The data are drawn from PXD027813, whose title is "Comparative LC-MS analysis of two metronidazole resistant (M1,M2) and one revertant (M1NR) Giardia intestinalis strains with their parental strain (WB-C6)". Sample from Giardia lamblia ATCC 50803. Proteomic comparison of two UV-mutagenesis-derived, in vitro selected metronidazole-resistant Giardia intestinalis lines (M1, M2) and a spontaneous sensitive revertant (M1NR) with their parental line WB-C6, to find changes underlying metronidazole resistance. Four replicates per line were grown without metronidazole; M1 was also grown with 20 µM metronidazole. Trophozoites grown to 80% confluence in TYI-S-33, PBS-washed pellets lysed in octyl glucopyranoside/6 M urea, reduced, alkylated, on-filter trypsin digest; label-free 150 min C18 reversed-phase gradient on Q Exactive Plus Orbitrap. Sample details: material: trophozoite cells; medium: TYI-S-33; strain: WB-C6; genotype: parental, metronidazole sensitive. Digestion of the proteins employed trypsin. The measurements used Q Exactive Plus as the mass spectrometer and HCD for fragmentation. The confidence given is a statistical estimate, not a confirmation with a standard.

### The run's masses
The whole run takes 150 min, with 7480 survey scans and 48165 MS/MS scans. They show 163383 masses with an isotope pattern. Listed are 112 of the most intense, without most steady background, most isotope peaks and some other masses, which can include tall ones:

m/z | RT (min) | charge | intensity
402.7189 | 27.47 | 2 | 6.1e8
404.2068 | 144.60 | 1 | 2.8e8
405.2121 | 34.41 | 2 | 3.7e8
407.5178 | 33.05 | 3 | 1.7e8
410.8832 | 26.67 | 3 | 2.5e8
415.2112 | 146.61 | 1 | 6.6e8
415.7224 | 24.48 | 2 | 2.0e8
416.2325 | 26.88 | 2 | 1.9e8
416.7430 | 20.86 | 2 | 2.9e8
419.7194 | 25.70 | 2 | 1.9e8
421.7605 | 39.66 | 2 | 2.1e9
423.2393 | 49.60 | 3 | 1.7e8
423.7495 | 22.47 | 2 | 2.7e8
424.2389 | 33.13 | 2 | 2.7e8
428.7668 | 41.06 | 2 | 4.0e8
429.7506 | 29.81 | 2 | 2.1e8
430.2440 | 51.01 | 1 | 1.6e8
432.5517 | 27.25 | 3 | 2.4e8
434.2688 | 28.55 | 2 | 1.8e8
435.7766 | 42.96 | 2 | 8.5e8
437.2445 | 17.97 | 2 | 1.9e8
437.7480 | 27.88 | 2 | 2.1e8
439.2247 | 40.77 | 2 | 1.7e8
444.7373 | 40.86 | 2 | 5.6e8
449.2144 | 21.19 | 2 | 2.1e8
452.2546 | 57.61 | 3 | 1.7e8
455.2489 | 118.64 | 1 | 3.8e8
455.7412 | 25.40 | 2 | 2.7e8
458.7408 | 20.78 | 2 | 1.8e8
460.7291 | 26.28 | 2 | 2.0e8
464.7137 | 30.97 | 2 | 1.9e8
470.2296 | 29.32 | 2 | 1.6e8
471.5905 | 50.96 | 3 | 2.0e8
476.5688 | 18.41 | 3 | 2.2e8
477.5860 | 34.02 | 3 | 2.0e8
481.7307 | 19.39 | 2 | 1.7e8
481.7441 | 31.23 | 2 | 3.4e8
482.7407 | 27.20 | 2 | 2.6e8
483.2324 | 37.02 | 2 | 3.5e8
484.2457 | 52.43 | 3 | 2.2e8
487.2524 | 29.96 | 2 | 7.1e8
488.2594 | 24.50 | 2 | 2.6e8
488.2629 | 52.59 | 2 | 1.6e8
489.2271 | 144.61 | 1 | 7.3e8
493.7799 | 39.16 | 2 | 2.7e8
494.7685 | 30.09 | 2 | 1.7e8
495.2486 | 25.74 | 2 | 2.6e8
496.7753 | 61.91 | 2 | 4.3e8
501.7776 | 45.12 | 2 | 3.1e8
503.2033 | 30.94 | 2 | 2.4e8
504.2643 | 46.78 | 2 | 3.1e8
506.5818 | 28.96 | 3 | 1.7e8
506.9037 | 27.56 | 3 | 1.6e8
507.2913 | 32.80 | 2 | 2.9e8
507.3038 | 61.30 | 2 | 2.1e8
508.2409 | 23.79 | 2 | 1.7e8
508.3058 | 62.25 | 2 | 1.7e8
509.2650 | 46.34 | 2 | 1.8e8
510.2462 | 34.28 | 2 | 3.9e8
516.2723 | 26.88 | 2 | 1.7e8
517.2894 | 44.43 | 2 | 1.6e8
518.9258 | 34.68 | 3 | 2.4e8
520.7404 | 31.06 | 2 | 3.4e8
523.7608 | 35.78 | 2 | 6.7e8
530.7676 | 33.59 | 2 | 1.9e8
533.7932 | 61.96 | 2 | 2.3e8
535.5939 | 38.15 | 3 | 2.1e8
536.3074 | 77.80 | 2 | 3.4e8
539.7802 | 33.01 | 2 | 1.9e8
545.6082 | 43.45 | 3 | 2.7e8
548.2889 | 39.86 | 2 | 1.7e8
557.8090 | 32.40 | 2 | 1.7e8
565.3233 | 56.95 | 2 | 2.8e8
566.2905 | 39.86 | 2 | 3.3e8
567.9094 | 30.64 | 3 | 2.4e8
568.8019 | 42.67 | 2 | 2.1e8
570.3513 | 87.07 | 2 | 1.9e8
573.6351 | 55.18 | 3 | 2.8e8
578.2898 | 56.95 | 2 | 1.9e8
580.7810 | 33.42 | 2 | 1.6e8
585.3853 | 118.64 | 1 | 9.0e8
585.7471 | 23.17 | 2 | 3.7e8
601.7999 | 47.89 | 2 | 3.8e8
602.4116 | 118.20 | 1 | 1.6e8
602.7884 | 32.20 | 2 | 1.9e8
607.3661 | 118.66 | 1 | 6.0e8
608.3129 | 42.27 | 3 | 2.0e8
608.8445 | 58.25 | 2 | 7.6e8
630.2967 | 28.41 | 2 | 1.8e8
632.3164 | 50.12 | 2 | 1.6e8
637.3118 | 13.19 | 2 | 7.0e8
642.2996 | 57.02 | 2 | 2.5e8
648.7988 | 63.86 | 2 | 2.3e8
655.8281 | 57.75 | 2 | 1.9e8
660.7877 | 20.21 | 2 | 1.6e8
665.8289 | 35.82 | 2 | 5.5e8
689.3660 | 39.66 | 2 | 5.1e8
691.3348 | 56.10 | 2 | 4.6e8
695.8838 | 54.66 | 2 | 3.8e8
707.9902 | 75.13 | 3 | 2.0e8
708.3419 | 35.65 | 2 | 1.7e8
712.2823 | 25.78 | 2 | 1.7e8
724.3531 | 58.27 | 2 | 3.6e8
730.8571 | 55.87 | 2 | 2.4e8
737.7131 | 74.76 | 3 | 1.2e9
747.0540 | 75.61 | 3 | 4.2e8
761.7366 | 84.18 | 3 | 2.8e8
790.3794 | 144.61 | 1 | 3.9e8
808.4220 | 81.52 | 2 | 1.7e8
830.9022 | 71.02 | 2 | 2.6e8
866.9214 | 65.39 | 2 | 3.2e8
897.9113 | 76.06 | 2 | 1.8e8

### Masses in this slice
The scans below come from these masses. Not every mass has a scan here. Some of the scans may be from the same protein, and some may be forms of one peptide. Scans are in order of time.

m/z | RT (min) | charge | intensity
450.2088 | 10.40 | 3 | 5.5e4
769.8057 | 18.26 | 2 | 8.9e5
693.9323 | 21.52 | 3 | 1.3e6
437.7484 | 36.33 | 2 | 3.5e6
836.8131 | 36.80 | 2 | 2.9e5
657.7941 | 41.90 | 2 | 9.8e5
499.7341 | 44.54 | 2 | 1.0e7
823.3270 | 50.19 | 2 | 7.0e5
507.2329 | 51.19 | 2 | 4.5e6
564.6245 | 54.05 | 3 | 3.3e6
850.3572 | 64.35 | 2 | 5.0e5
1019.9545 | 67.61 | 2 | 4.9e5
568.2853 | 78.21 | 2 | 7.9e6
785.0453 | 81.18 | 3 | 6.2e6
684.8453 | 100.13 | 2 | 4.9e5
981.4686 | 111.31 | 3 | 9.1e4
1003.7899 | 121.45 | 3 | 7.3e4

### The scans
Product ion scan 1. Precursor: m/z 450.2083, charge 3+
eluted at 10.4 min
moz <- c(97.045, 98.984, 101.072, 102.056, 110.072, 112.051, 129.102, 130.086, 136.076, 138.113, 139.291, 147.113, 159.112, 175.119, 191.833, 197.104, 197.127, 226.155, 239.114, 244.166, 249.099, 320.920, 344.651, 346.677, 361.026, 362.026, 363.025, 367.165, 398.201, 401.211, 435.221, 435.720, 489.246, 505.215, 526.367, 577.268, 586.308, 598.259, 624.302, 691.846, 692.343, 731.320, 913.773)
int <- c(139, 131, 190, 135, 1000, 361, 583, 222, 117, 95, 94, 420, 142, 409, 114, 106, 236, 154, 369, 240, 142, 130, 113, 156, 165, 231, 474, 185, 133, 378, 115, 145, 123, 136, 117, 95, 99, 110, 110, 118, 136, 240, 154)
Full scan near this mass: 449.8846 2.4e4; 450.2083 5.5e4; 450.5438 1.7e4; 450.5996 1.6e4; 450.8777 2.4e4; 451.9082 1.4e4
Proposed peptide: THEHLDDEQPK, 95%
Annotated peaks: immonium Q (101.072), immonium E (102.056), immonium H (110.072), y1-H2O (129.102), y1-NH3 (130.086), y1 (147.113), y2-H2O (226.155), b2 (239.114), y2 (244.166), b6^2+ (367.165), b4 (505.215), y6 (731.320)

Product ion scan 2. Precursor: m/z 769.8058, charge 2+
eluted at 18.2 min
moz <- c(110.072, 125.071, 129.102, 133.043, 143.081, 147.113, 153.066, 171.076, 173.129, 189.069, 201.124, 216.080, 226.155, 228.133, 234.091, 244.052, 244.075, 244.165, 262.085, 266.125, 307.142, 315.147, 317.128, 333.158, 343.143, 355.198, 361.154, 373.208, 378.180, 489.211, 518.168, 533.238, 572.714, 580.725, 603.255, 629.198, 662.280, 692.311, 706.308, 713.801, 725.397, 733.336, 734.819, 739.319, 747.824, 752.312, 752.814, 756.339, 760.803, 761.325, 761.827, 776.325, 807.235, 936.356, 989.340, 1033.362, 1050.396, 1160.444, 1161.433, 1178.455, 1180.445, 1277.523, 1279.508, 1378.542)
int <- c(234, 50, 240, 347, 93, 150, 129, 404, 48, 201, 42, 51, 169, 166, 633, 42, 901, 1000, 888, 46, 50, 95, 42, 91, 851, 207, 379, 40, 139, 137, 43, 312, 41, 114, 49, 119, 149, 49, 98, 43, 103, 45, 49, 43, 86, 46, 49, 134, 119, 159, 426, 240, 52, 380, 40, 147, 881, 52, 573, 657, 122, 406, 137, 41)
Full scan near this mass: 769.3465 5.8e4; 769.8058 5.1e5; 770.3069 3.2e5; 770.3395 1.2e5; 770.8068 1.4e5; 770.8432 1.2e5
Proposed peptide: C(cam)TVQNC(cam)NEC(cam)EPK, 99%
Annotated peaks: y1-H2O (129.102), a1 (133.043), y1 (147.113), internal TV-CO (173.129), internal TV (201.124), y2-H2O (226.155), internal VQ (228.133), a2 (234.091), b2-H2O (244.075), y2 (244.165), b2 (262.085), a3 (333.158), b3-H2O (343.143), y3-H2O (355.198), b3 (361.154), y3 (373.208), b4 (489.211), internal NC(cam)NE (518.168), y4 (533.238), y9-H2O^2+ (580.725), b5 (603.255), y5 (662.280), prec-H2O^2+ (760.803), y6 (776.325), y7 (936.356), b8-NH3 (989.340), y8-NH3 (1033.362), y8 (1050.396), y9-H2O (1160.444), y9-NH3 (1161.433), y9 (1178.455), y10 (1277.523)

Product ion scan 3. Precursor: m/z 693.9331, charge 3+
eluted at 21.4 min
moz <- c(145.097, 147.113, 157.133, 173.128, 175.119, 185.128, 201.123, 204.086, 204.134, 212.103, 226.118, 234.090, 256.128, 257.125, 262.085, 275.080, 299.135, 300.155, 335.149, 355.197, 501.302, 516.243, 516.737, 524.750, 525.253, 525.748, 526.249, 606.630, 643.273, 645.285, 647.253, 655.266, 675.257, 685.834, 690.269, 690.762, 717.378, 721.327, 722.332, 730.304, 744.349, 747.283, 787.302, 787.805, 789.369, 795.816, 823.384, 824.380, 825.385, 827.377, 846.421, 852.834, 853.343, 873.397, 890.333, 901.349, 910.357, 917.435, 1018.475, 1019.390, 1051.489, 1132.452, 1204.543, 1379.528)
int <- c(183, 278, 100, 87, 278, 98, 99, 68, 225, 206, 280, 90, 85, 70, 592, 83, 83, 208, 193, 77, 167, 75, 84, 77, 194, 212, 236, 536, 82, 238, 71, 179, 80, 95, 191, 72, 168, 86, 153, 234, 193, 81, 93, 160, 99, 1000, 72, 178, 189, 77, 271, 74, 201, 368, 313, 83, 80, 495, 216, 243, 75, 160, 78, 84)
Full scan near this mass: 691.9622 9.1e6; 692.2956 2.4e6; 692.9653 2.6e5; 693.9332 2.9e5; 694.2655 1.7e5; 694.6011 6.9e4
Proposed peptide: TC(cam)NNPNSC(cam)LEC(cam)SGNHC(cam)R, 99%
Annotated peaks: y1 (175.119), a2 (234.090), b2 (262.085), internal PNS (299.135), y2 (335.149), y5 (643.273), y11^2+ (690.269), y6 (730.304), y12^2+ (747.283), y13-NH3^2+ (787.302), y13-NH3^2+ M+1 (787.805), y13^2+ (795.816), y14^2+ (852.834), y7 (890.333), y15-NH3^2+ (901.349), y8 (1019.390), y9 (1132.452), y11 (1379.528)

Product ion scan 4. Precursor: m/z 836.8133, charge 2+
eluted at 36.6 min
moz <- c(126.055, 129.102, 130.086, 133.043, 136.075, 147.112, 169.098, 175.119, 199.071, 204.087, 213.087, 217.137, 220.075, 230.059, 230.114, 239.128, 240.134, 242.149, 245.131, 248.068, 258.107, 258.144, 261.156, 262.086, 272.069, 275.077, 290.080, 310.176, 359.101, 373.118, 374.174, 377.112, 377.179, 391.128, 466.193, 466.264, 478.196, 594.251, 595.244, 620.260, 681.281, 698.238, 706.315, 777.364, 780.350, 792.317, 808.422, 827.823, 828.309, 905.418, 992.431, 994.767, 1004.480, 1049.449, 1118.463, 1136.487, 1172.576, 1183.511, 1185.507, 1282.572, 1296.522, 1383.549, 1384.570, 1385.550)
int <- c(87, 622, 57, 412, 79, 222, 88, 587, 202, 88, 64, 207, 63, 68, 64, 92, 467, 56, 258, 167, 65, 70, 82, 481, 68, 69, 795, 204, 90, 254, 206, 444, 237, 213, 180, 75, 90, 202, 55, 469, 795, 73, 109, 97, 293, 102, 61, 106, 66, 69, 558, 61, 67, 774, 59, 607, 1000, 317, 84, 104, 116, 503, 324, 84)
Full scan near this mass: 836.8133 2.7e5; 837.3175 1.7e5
Proposed peptide: C(cam)ESC(cam)SGPDVSQC(cam)MR, 99%
Annotated peaks: a1 (133.043), y1 (175.119), internal PD (213.087), internal SC(cam)-CO (220.075), internal SC(cam)-H2O (230.059), internal SC(cam) (248.068), a2 (262.086), b2-H2O (272.069), b2 (290.080), b3-H2O (359.101), b3 (377.112), y3 (466.193), y4 (594.251), y5 (681.281), y6 (780.350), prec-H2O^2+ (827.823), prec-NH3^2+ (828.309), y8 (992.431), y9 (1049.449), y10-H2O (1118.463), y10 (1136.487), y11 (1296.522), y12 (1383.549)

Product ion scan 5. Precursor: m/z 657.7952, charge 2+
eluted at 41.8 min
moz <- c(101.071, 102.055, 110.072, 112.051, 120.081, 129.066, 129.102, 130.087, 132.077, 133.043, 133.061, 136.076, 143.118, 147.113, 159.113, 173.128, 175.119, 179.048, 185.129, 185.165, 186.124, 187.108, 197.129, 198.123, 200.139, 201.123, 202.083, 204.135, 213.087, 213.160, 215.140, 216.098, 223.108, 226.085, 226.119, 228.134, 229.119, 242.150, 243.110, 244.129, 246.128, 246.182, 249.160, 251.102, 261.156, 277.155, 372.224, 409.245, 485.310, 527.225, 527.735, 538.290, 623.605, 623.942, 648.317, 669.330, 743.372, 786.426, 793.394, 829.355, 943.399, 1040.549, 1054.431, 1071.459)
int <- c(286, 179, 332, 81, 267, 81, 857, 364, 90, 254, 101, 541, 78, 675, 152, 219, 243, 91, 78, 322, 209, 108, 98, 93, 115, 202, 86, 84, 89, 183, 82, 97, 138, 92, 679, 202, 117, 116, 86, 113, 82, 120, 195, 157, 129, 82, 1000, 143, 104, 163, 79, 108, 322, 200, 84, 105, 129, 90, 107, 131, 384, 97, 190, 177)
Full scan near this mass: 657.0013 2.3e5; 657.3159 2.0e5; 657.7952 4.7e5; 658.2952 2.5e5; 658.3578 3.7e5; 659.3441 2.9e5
Proposed peptide: GSVQNC(cam)MEYVK, 99%
Annotated peaks: immonium Q (101.071), immonium E (102.055), y1-H2O (129.102), y1-NH3 (130.087), immonium C(cam) (133.043), immonium Y (136.076), y1 (147.113), b3-H2O (226.119), b3 (244.129), y2 (246.182), y3 (409.245), y8-H2O^2+ (527.225), y4 (538.290), y5 (669.330), y6 (829.355), y7 (943.399), y8-NH3 (1054.431), y8 (1071.459)

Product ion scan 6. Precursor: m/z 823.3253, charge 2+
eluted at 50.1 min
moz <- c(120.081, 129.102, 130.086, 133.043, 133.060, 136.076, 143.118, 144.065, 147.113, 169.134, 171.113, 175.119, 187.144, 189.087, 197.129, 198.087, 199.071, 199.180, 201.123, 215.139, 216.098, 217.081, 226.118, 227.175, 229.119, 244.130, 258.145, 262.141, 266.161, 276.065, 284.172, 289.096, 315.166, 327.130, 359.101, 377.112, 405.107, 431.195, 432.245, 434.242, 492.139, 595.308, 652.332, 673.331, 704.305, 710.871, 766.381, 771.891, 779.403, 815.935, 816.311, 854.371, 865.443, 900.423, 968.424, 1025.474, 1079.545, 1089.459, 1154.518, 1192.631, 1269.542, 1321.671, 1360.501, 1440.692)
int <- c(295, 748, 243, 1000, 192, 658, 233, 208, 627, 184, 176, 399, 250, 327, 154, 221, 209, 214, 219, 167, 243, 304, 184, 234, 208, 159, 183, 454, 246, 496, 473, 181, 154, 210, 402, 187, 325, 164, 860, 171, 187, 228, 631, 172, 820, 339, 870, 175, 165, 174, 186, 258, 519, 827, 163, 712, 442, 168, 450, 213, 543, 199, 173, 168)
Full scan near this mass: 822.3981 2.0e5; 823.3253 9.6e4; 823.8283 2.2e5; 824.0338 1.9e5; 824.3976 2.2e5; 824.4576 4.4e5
Proposed peptide: DTC(cam)DEC(cam)VNGYGLDK, 99%
Annotated peaks: y1-H2O (129.102), y1-NH3 (130.086), immonium C(cam) (133.043), immonium Y (136.076), internal GL-CO (143.118), y1 (147.113), internal GL (171.113), a2 (189.087), b2-H2O (199.071), internal LD-CO (201.123), b2 (217.081), internal LD (229.119), y2-H2O (244.130), y2 (262.141), internal C(cam)D (276.065), b3-H2O (359.101), b3 (377.112), internal C(cam)DE (405.107), y4 (432.245), b4 (492.139), y5 (595.308), y6 (652.332), y7 (766.381), y8 (865.443), y9 (1025.474), y10 (1154.518), y11 (1269.542)

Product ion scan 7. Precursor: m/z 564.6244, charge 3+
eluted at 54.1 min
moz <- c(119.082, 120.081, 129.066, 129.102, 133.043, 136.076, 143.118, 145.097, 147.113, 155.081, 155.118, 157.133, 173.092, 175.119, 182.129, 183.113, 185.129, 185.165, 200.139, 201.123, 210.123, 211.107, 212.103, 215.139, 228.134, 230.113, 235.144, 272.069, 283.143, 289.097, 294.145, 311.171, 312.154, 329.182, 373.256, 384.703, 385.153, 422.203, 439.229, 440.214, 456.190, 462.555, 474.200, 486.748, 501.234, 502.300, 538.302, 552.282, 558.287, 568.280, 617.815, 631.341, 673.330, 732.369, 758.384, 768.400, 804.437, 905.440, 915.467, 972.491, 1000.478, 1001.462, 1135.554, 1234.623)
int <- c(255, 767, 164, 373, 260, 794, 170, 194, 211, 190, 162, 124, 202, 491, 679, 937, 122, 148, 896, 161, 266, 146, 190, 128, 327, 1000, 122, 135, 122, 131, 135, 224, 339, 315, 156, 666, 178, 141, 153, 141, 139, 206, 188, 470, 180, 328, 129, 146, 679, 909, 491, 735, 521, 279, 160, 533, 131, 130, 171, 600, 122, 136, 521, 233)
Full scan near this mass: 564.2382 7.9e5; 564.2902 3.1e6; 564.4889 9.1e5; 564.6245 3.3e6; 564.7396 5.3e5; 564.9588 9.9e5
Proposed peptide: QVTQVYGFHEEVVR selected as M+1, 99%
Annotated peaks: immonium F (120.081), immonium Y (136.076), y1 (175.119), internal VT-H2O (183.113), a2 (200.139), internal VT (201.123), b2-H2O (210.123), b2-NH3 (211.107), internal TQ-H2O (212.103), b2 (228.134), internal TQ (230.113), b3-H2O (311.171), b3-NH3 (312.154), b3 (329.182), y3 (373.256), y6^2+ (384.703), b4-H2O (439.229), b4-NH3 (440.214), y8^2+ (486.748), y4 (502.300), b5-H2O (538.302), prec-H2O^3+ (558.287), y9^2+ (568.280), y10^2+ (617.815), y5 (631.341), y11-NH3^2+ (673.330), y12^2+ (732.369), b7-H2O (758.384), y6 (768.400), y7 (915.467), y8 (972.491), y9 (1135.554), y10 (1234.623)

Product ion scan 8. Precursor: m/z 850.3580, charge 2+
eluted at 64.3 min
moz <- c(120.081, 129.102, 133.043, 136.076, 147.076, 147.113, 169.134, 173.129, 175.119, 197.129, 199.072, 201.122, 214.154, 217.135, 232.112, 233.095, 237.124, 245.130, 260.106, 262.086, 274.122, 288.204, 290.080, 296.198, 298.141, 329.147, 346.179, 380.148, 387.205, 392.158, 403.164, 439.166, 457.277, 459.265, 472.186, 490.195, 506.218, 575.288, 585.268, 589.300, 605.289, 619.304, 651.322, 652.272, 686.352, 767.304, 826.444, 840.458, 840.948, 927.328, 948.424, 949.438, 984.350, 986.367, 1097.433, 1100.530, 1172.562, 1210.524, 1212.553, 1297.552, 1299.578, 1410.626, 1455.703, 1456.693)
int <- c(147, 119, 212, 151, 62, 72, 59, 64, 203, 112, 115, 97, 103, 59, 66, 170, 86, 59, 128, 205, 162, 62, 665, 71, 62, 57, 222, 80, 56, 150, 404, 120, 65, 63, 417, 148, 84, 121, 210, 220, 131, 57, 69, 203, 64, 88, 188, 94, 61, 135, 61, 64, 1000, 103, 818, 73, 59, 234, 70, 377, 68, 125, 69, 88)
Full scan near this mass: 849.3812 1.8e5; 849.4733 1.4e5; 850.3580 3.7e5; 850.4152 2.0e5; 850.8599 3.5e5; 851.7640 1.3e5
Proposed peptide: C(cam)ELSILGC(cam)DTC(cam)SER, 99%
Annotated peaks: a1 (133.043), internal LS-CO (173.129), y1 (175.119), internal LS (201.122), a2 (262.086), b2 (290.080), b3 (403.164), b4-H2O (472.186), b4 (490.195), b5-H2O (585.268), y5 (652.272), y6 (767.304), y7 (927.328), y8 (984.350), y9 (1097.433), y10 (1210.524), y11 (1297.552), y12 (1410.626)

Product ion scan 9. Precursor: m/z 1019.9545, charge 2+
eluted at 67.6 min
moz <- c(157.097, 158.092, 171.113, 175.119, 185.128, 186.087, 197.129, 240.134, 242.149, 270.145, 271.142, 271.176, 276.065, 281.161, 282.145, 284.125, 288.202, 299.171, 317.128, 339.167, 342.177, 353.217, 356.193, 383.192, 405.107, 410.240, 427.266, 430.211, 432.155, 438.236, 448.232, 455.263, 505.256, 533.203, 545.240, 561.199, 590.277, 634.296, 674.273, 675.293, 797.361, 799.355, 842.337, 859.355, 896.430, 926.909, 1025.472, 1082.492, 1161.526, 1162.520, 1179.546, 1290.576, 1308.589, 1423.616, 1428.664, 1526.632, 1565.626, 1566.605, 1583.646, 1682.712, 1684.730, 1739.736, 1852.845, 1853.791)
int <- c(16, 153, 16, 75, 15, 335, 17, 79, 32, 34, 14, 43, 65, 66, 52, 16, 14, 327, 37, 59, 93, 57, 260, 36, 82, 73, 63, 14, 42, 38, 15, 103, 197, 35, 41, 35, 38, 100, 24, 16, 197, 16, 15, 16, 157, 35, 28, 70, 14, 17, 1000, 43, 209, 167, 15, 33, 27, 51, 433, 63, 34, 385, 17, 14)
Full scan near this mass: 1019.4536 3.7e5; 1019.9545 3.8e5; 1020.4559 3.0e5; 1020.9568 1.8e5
Proposed peptide: NAIGVC(cam)DEPGEVYEGC(cam)IR selected as M+1, 99%
Annotated peaks: internal GV (157.097), a2 (158.092), internal IG (171.113), y1 (175.119), internal AI (185.128), b2 (186.087), internal AIG (242.149), a3 (271.176), internal C(cam)D (276.065), b3-H2O (281.161), b3-NH3 (282.145), internal EPG (284.125), y2 (288.202), b3 (299.171), internal GVC(cam) (317.128), b4-NH3 (339.167), b4 (356.193), internal PGEV (383.192), internal C(cam)DE (405.107), a5 (427.266), internal IGVC(cam) (430.211), internal GVC(cam)D (432.155), b5-NH3 (438.236), y3 (448.232), b5 (455.263), y4 (505.256), y10^2+ (590.277), y5 (634.296), y6 (797.361), b8-NH3 (842.337), b8 (859.355), y7 (896.430), y16^2+ (926.909), y8 (1025.472), y9 (1082.492), y10-H2O (1161.526), y10-NH3 (1162.520), y10 (1179.546), y11-H2O (1290.576), y11 (1308.589), y12 (1423.616), y13-H2O (1565.626), y13 (1583.646), y14 (1682.712), y15 (1739.736)

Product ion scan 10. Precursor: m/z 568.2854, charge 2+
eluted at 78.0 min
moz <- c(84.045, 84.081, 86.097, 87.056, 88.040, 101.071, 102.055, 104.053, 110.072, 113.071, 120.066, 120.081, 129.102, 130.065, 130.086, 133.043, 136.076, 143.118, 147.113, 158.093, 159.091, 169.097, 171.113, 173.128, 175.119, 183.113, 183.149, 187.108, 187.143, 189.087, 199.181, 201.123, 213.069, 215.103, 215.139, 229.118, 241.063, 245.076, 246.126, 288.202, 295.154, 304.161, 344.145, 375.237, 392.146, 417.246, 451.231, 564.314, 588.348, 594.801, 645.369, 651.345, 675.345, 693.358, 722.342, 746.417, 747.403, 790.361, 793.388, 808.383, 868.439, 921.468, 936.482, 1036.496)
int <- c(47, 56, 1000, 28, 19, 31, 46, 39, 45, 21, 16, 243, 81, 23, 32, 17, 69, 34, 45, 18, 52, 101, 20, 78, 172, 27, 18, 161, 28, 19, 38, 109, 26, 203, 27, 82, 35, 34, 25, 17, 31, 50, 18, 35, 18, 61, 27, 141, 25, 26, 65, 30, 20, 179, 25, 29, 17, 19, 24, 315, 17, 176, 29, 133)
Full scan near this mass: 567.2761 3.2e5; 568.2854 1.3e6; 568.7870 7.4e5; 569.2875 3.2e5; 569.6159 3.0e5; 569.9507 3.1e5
Proposed peptide: VDIDEFIER, 99%
Annotated peaks: immonium E-H2O (84.045), immonium L/I (86.097), immonium D (88.040), immonium E (102.055), immonium F (120.081), y1-NH3 (158.093), y1 (175.119), a2 (187.108), internal DI-CO (201.123), b2 (215.103), internal DI (229.118), internal DE (245.076), y2 (304.161), internal DID (344.145), internal DEF (392.146), y3 (417.246), y4 (564.314), y5-H2O (675.345), y5 (693.358), y6 (808.383), y7 (921.468), y8 (1036.496)

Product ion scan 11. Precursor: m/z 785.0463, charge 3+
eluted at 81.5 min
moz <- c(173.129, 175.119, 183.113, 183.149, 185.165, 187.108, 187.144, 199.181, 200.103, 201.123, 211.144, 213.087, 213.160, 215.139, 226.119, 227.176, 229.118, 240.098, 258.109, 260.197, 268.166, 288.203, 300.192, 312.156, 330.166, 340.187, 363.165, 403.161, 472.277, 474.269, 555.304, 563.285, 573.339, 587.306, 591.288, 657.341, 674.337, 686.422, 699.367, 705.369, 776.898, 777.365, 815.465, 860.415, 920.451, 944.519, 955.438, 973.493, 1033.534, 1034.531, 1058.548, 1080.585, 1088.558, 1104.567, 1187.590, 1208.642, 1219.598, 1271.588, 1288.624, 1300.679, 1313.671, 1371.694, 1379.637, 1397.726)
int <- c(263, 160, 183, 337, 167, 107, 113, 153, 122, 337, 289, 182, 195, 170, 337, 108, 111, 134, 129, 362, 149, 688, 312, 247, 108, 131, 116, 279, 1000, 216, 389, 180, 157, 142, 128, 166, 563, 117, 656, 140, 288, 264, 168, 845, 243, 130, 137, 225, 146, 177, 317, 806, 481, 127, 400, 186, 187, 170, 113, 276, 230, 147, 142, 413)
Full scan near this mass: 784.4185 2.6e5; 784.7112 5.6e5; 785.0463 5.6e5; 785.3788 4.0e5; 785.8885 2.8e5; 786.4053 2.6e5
Proposed peptide: VTEIPHDGAIADC(cam)LWSDPDIK selected as M+1, 99%
Annotated peaks: a2 (173.129), b2-H2O (183.113), b2 (201.123), y2 (260.197), b3-H2O (312.156), b3 (330.166), internal EIP (340.187), y4 (472.277), y5 (587.306), internal PHDGAI (591.288), y6 (674.337), y7 (860.415), b9 (920.451), y17^2+ (955.438), y8 (973.493), b10 (1033.534), b10 M+1 (1034.531), b11 (1104.567), b12 (1219.598), b13 (1379.637)

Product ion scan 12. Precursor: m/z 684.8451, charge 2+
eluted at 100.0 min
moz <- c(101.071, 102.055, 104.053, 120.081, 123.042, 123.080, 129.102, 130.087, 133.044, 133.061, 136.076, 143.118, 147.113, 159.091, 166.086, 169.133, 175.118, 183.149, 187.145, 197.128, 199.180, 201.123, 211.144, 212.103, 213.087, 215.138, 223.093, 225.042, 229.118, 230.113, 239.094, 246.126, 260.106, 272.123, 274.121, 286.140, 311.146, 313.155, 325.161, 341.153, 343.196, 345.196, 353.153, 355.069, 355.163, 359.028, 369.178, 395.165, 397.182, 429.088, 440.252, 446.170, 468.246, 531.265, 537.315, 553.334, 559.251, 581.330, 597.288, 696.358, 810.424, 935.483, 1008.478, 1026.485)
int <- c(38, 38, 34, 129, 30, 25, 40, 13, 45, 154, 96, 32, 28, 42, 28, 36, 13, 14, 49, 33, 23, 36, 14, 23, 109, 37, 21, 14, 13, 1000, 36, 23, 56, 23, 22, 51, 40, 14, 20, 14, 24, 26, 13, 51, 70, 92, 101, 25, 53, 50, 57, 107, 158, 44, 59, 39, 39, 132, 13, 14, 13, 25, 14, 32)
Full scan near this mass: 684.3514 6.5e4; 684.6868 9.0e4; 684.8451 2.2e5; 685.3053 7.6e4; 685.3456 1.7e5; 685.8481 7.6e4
Proposed peptide: DGIC(cam)IPVGDVIPN, 99%
Annotated peaks: immonium C(cam) (133.044), y1 (133.061), internal PV-CO (169.133), internal IP-CO (183.149), internal PV (197.128), internal IP (211.144), y2-H2O (212.103), y2-NH3 (213.087), y2 (230.113), internal IC(cam)-CO (246.126), internal VGD (272.123), internal IC(cam) (274.121), b3 (286.140), y3 (343.196), internal PVGD (369.178), b4 (446.170), internal PVGDV (468.246), b5 (559.251), internal PVGDVI (581.330), y6-NH3 (597.288), y7-NH3 (696.358), y8 (810.424), b10-H2O (1008.478), b10 (1026.485)

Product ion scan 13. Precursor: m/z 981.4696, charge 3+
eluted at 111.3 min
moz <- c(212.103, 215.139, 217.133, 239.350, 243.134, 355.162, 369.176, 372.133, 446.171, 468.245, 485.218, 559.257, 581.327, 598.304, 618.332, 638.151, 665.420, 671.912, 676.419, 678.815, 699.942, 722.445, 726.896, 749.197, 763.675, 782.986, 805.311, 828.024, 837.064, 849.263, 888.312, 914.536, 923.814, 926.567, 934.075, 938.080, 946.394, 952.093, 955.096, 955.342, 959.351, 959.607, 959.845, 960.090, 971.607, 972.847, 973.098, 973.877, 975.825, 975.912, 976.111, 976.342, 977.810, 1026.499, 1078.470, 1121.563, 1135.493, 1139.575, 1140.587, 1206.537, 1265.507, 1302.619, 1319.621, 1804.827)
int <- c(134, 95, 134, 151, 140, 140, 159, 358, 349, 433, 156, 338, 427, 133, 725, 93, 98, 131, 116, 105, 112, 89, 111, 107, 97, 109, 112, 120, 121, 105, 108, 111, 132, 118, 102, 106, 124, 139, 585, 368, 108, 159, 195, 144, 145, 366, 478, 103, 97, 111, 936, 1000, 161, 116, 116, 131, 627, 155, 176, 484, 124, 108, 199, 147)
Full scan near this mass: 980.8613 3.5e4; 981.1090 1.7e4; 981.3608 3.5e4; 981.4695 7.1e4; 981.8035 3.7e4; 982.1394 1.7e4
Relative to scan 12, this peptide measures about 1573.71 Da heavier. Shared peaks include scan 12's b4, b5 and b10.
Proposed peptide: DGIC(cam)IPVGDVIPNC(cam)ILAGDETDPTC(cam)IK, 90%
Annotated peaks: internal PVGD (369.176), internal PNC(cam) (372.133), b4 (446.171), internal PVGDV (468.245), internal IPNC(cam) (485.218), b5 (559.257), internal PNC(cam)IL (598.304), y5 (618.332), b10 (1026.499), y9 (1078.470), b11-H2O (1121.563), y10 (1135.493), b11 (1139.575), b11 M+1 (1140.587), y11 (1206.537), y12 (1319.621)

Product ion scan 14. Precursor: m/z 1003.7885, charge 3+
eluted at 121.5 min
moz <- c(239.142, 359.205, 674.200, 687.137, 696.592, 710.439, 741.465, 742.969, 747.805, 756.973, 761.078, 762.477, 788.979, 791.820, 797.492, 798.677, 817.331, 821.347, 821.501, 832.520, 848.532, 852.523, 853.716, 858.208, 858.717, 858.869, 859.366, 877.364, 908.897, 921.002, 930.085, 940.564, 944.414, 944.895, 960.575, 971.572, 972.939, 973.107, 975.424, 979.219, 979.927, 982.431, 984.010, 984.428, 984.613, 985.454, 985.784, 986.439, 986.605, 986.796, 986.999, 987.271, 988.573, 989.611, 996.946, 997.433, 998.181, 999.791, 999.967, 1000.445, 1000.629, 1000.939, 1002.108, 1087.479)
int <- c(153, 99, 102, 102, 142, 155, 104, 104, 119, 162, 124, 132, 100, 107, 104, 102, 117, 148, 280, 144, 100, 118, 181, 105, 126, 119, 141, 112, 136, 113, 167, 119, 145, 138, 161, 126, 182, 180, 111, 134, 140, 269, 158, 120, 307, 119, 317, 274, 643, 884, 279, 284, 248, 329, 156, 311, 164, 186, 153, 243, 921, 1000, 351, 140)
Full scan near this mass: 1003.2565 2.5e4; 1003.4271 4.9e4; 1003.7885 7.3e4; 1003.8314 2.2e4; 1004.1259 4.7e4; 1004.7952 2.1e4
Proposed peptide: not identified

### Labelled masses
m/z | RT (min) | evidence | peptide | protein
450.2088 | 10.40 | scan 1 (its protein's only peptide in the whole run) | THEHLDDEQPK | Uncharacterized protein (D3KGM6) (rests on one peptide)
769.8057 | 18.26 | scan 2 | C(cam)TVQNC(cam)NEC(cam)EPK | High cysteine membrane protein Group 5 (A8BR95)
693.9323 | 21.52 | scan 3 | TC(cam)NNPNSC(cam)LEC(cam)SGNHC(cam)R | High cysteine membrane protein Group 5 (A8BR95)
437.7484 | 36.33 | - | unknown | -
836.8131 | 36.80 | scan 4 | C(cam)ESC(cam)SGPDVSQC(cam)MR | High cysteine membrane protein Group 5 (A8BR95)
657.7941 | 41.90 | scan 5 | GSVQNC(cam)MEYVK | High cysteine membrane protein Group 5 (A8BR95)
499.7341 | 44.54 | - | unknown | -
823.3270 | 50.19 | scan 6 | DTC(cam)DEC(cam)VNGYGLDK | High cysteine membrane protein Group 5 (A8BR95)
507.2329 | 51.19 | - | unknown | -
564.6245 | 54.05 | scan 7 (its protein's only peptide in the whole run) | QVTQVYGFHEEVVR selected as M+1 | Serine/threonine-protein phosphatase (A0A644FAU7) (rests on one peptide)
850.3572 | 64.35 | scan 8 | C(cam)ELSILGC(cam)DTC(cam)SER | High cysteine membrane protein Group 5 (A8BR95)
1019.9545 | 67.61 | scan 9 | NAIGVC(cam)DEPGEVYEGC(cam)IR selected as M+1 | High cysteine membrane protein Group 5 (A8BR95)
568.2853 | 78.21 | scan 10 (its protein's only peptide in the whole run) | VDIDEFIER | Serine/threonine-protein phosphatase (A0A644FAU7) (rests on one peptide)
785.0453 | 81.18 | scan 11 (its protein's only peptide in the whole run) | VTEIPHDGAIADC(cam)LWSDPDIK selected as M+1 | Serine/threonine-protein phosphatase (A0A644FAU7) (rests on one peptide)
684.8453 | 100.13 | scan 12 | DGIC(cam)IPVGDVIPN | High cysteine membrane protein Group 5 (A8BR95)
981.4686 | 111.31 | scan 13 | DGIC(cam)IPVGDVIPNC(cam)ILAGDETDPTC(cam)IK | High cysteine membrane protein Group 5 (A8BR95)
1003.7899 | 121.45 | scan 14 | unknown | -

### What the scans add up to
- Scans 2, 3, 4, 5, 6, 8, 9, 12 and 13: 9 peptides of High cysteine membrane protein Group 5 (GL50803_0021321, A8BR95). These scans cover residues 71-105, 177-190, 201-212, 331-344, 389-415, 434-447 and 498-508 of its 675 residues.
- Scans 7, 10 and 11: 3 peptides of Serine/threonine-protein phosphatase (GL50803_005010, A0A644FAU7). These scans cover residues 4-12, 118-131 and 182-202 of its 305 residues.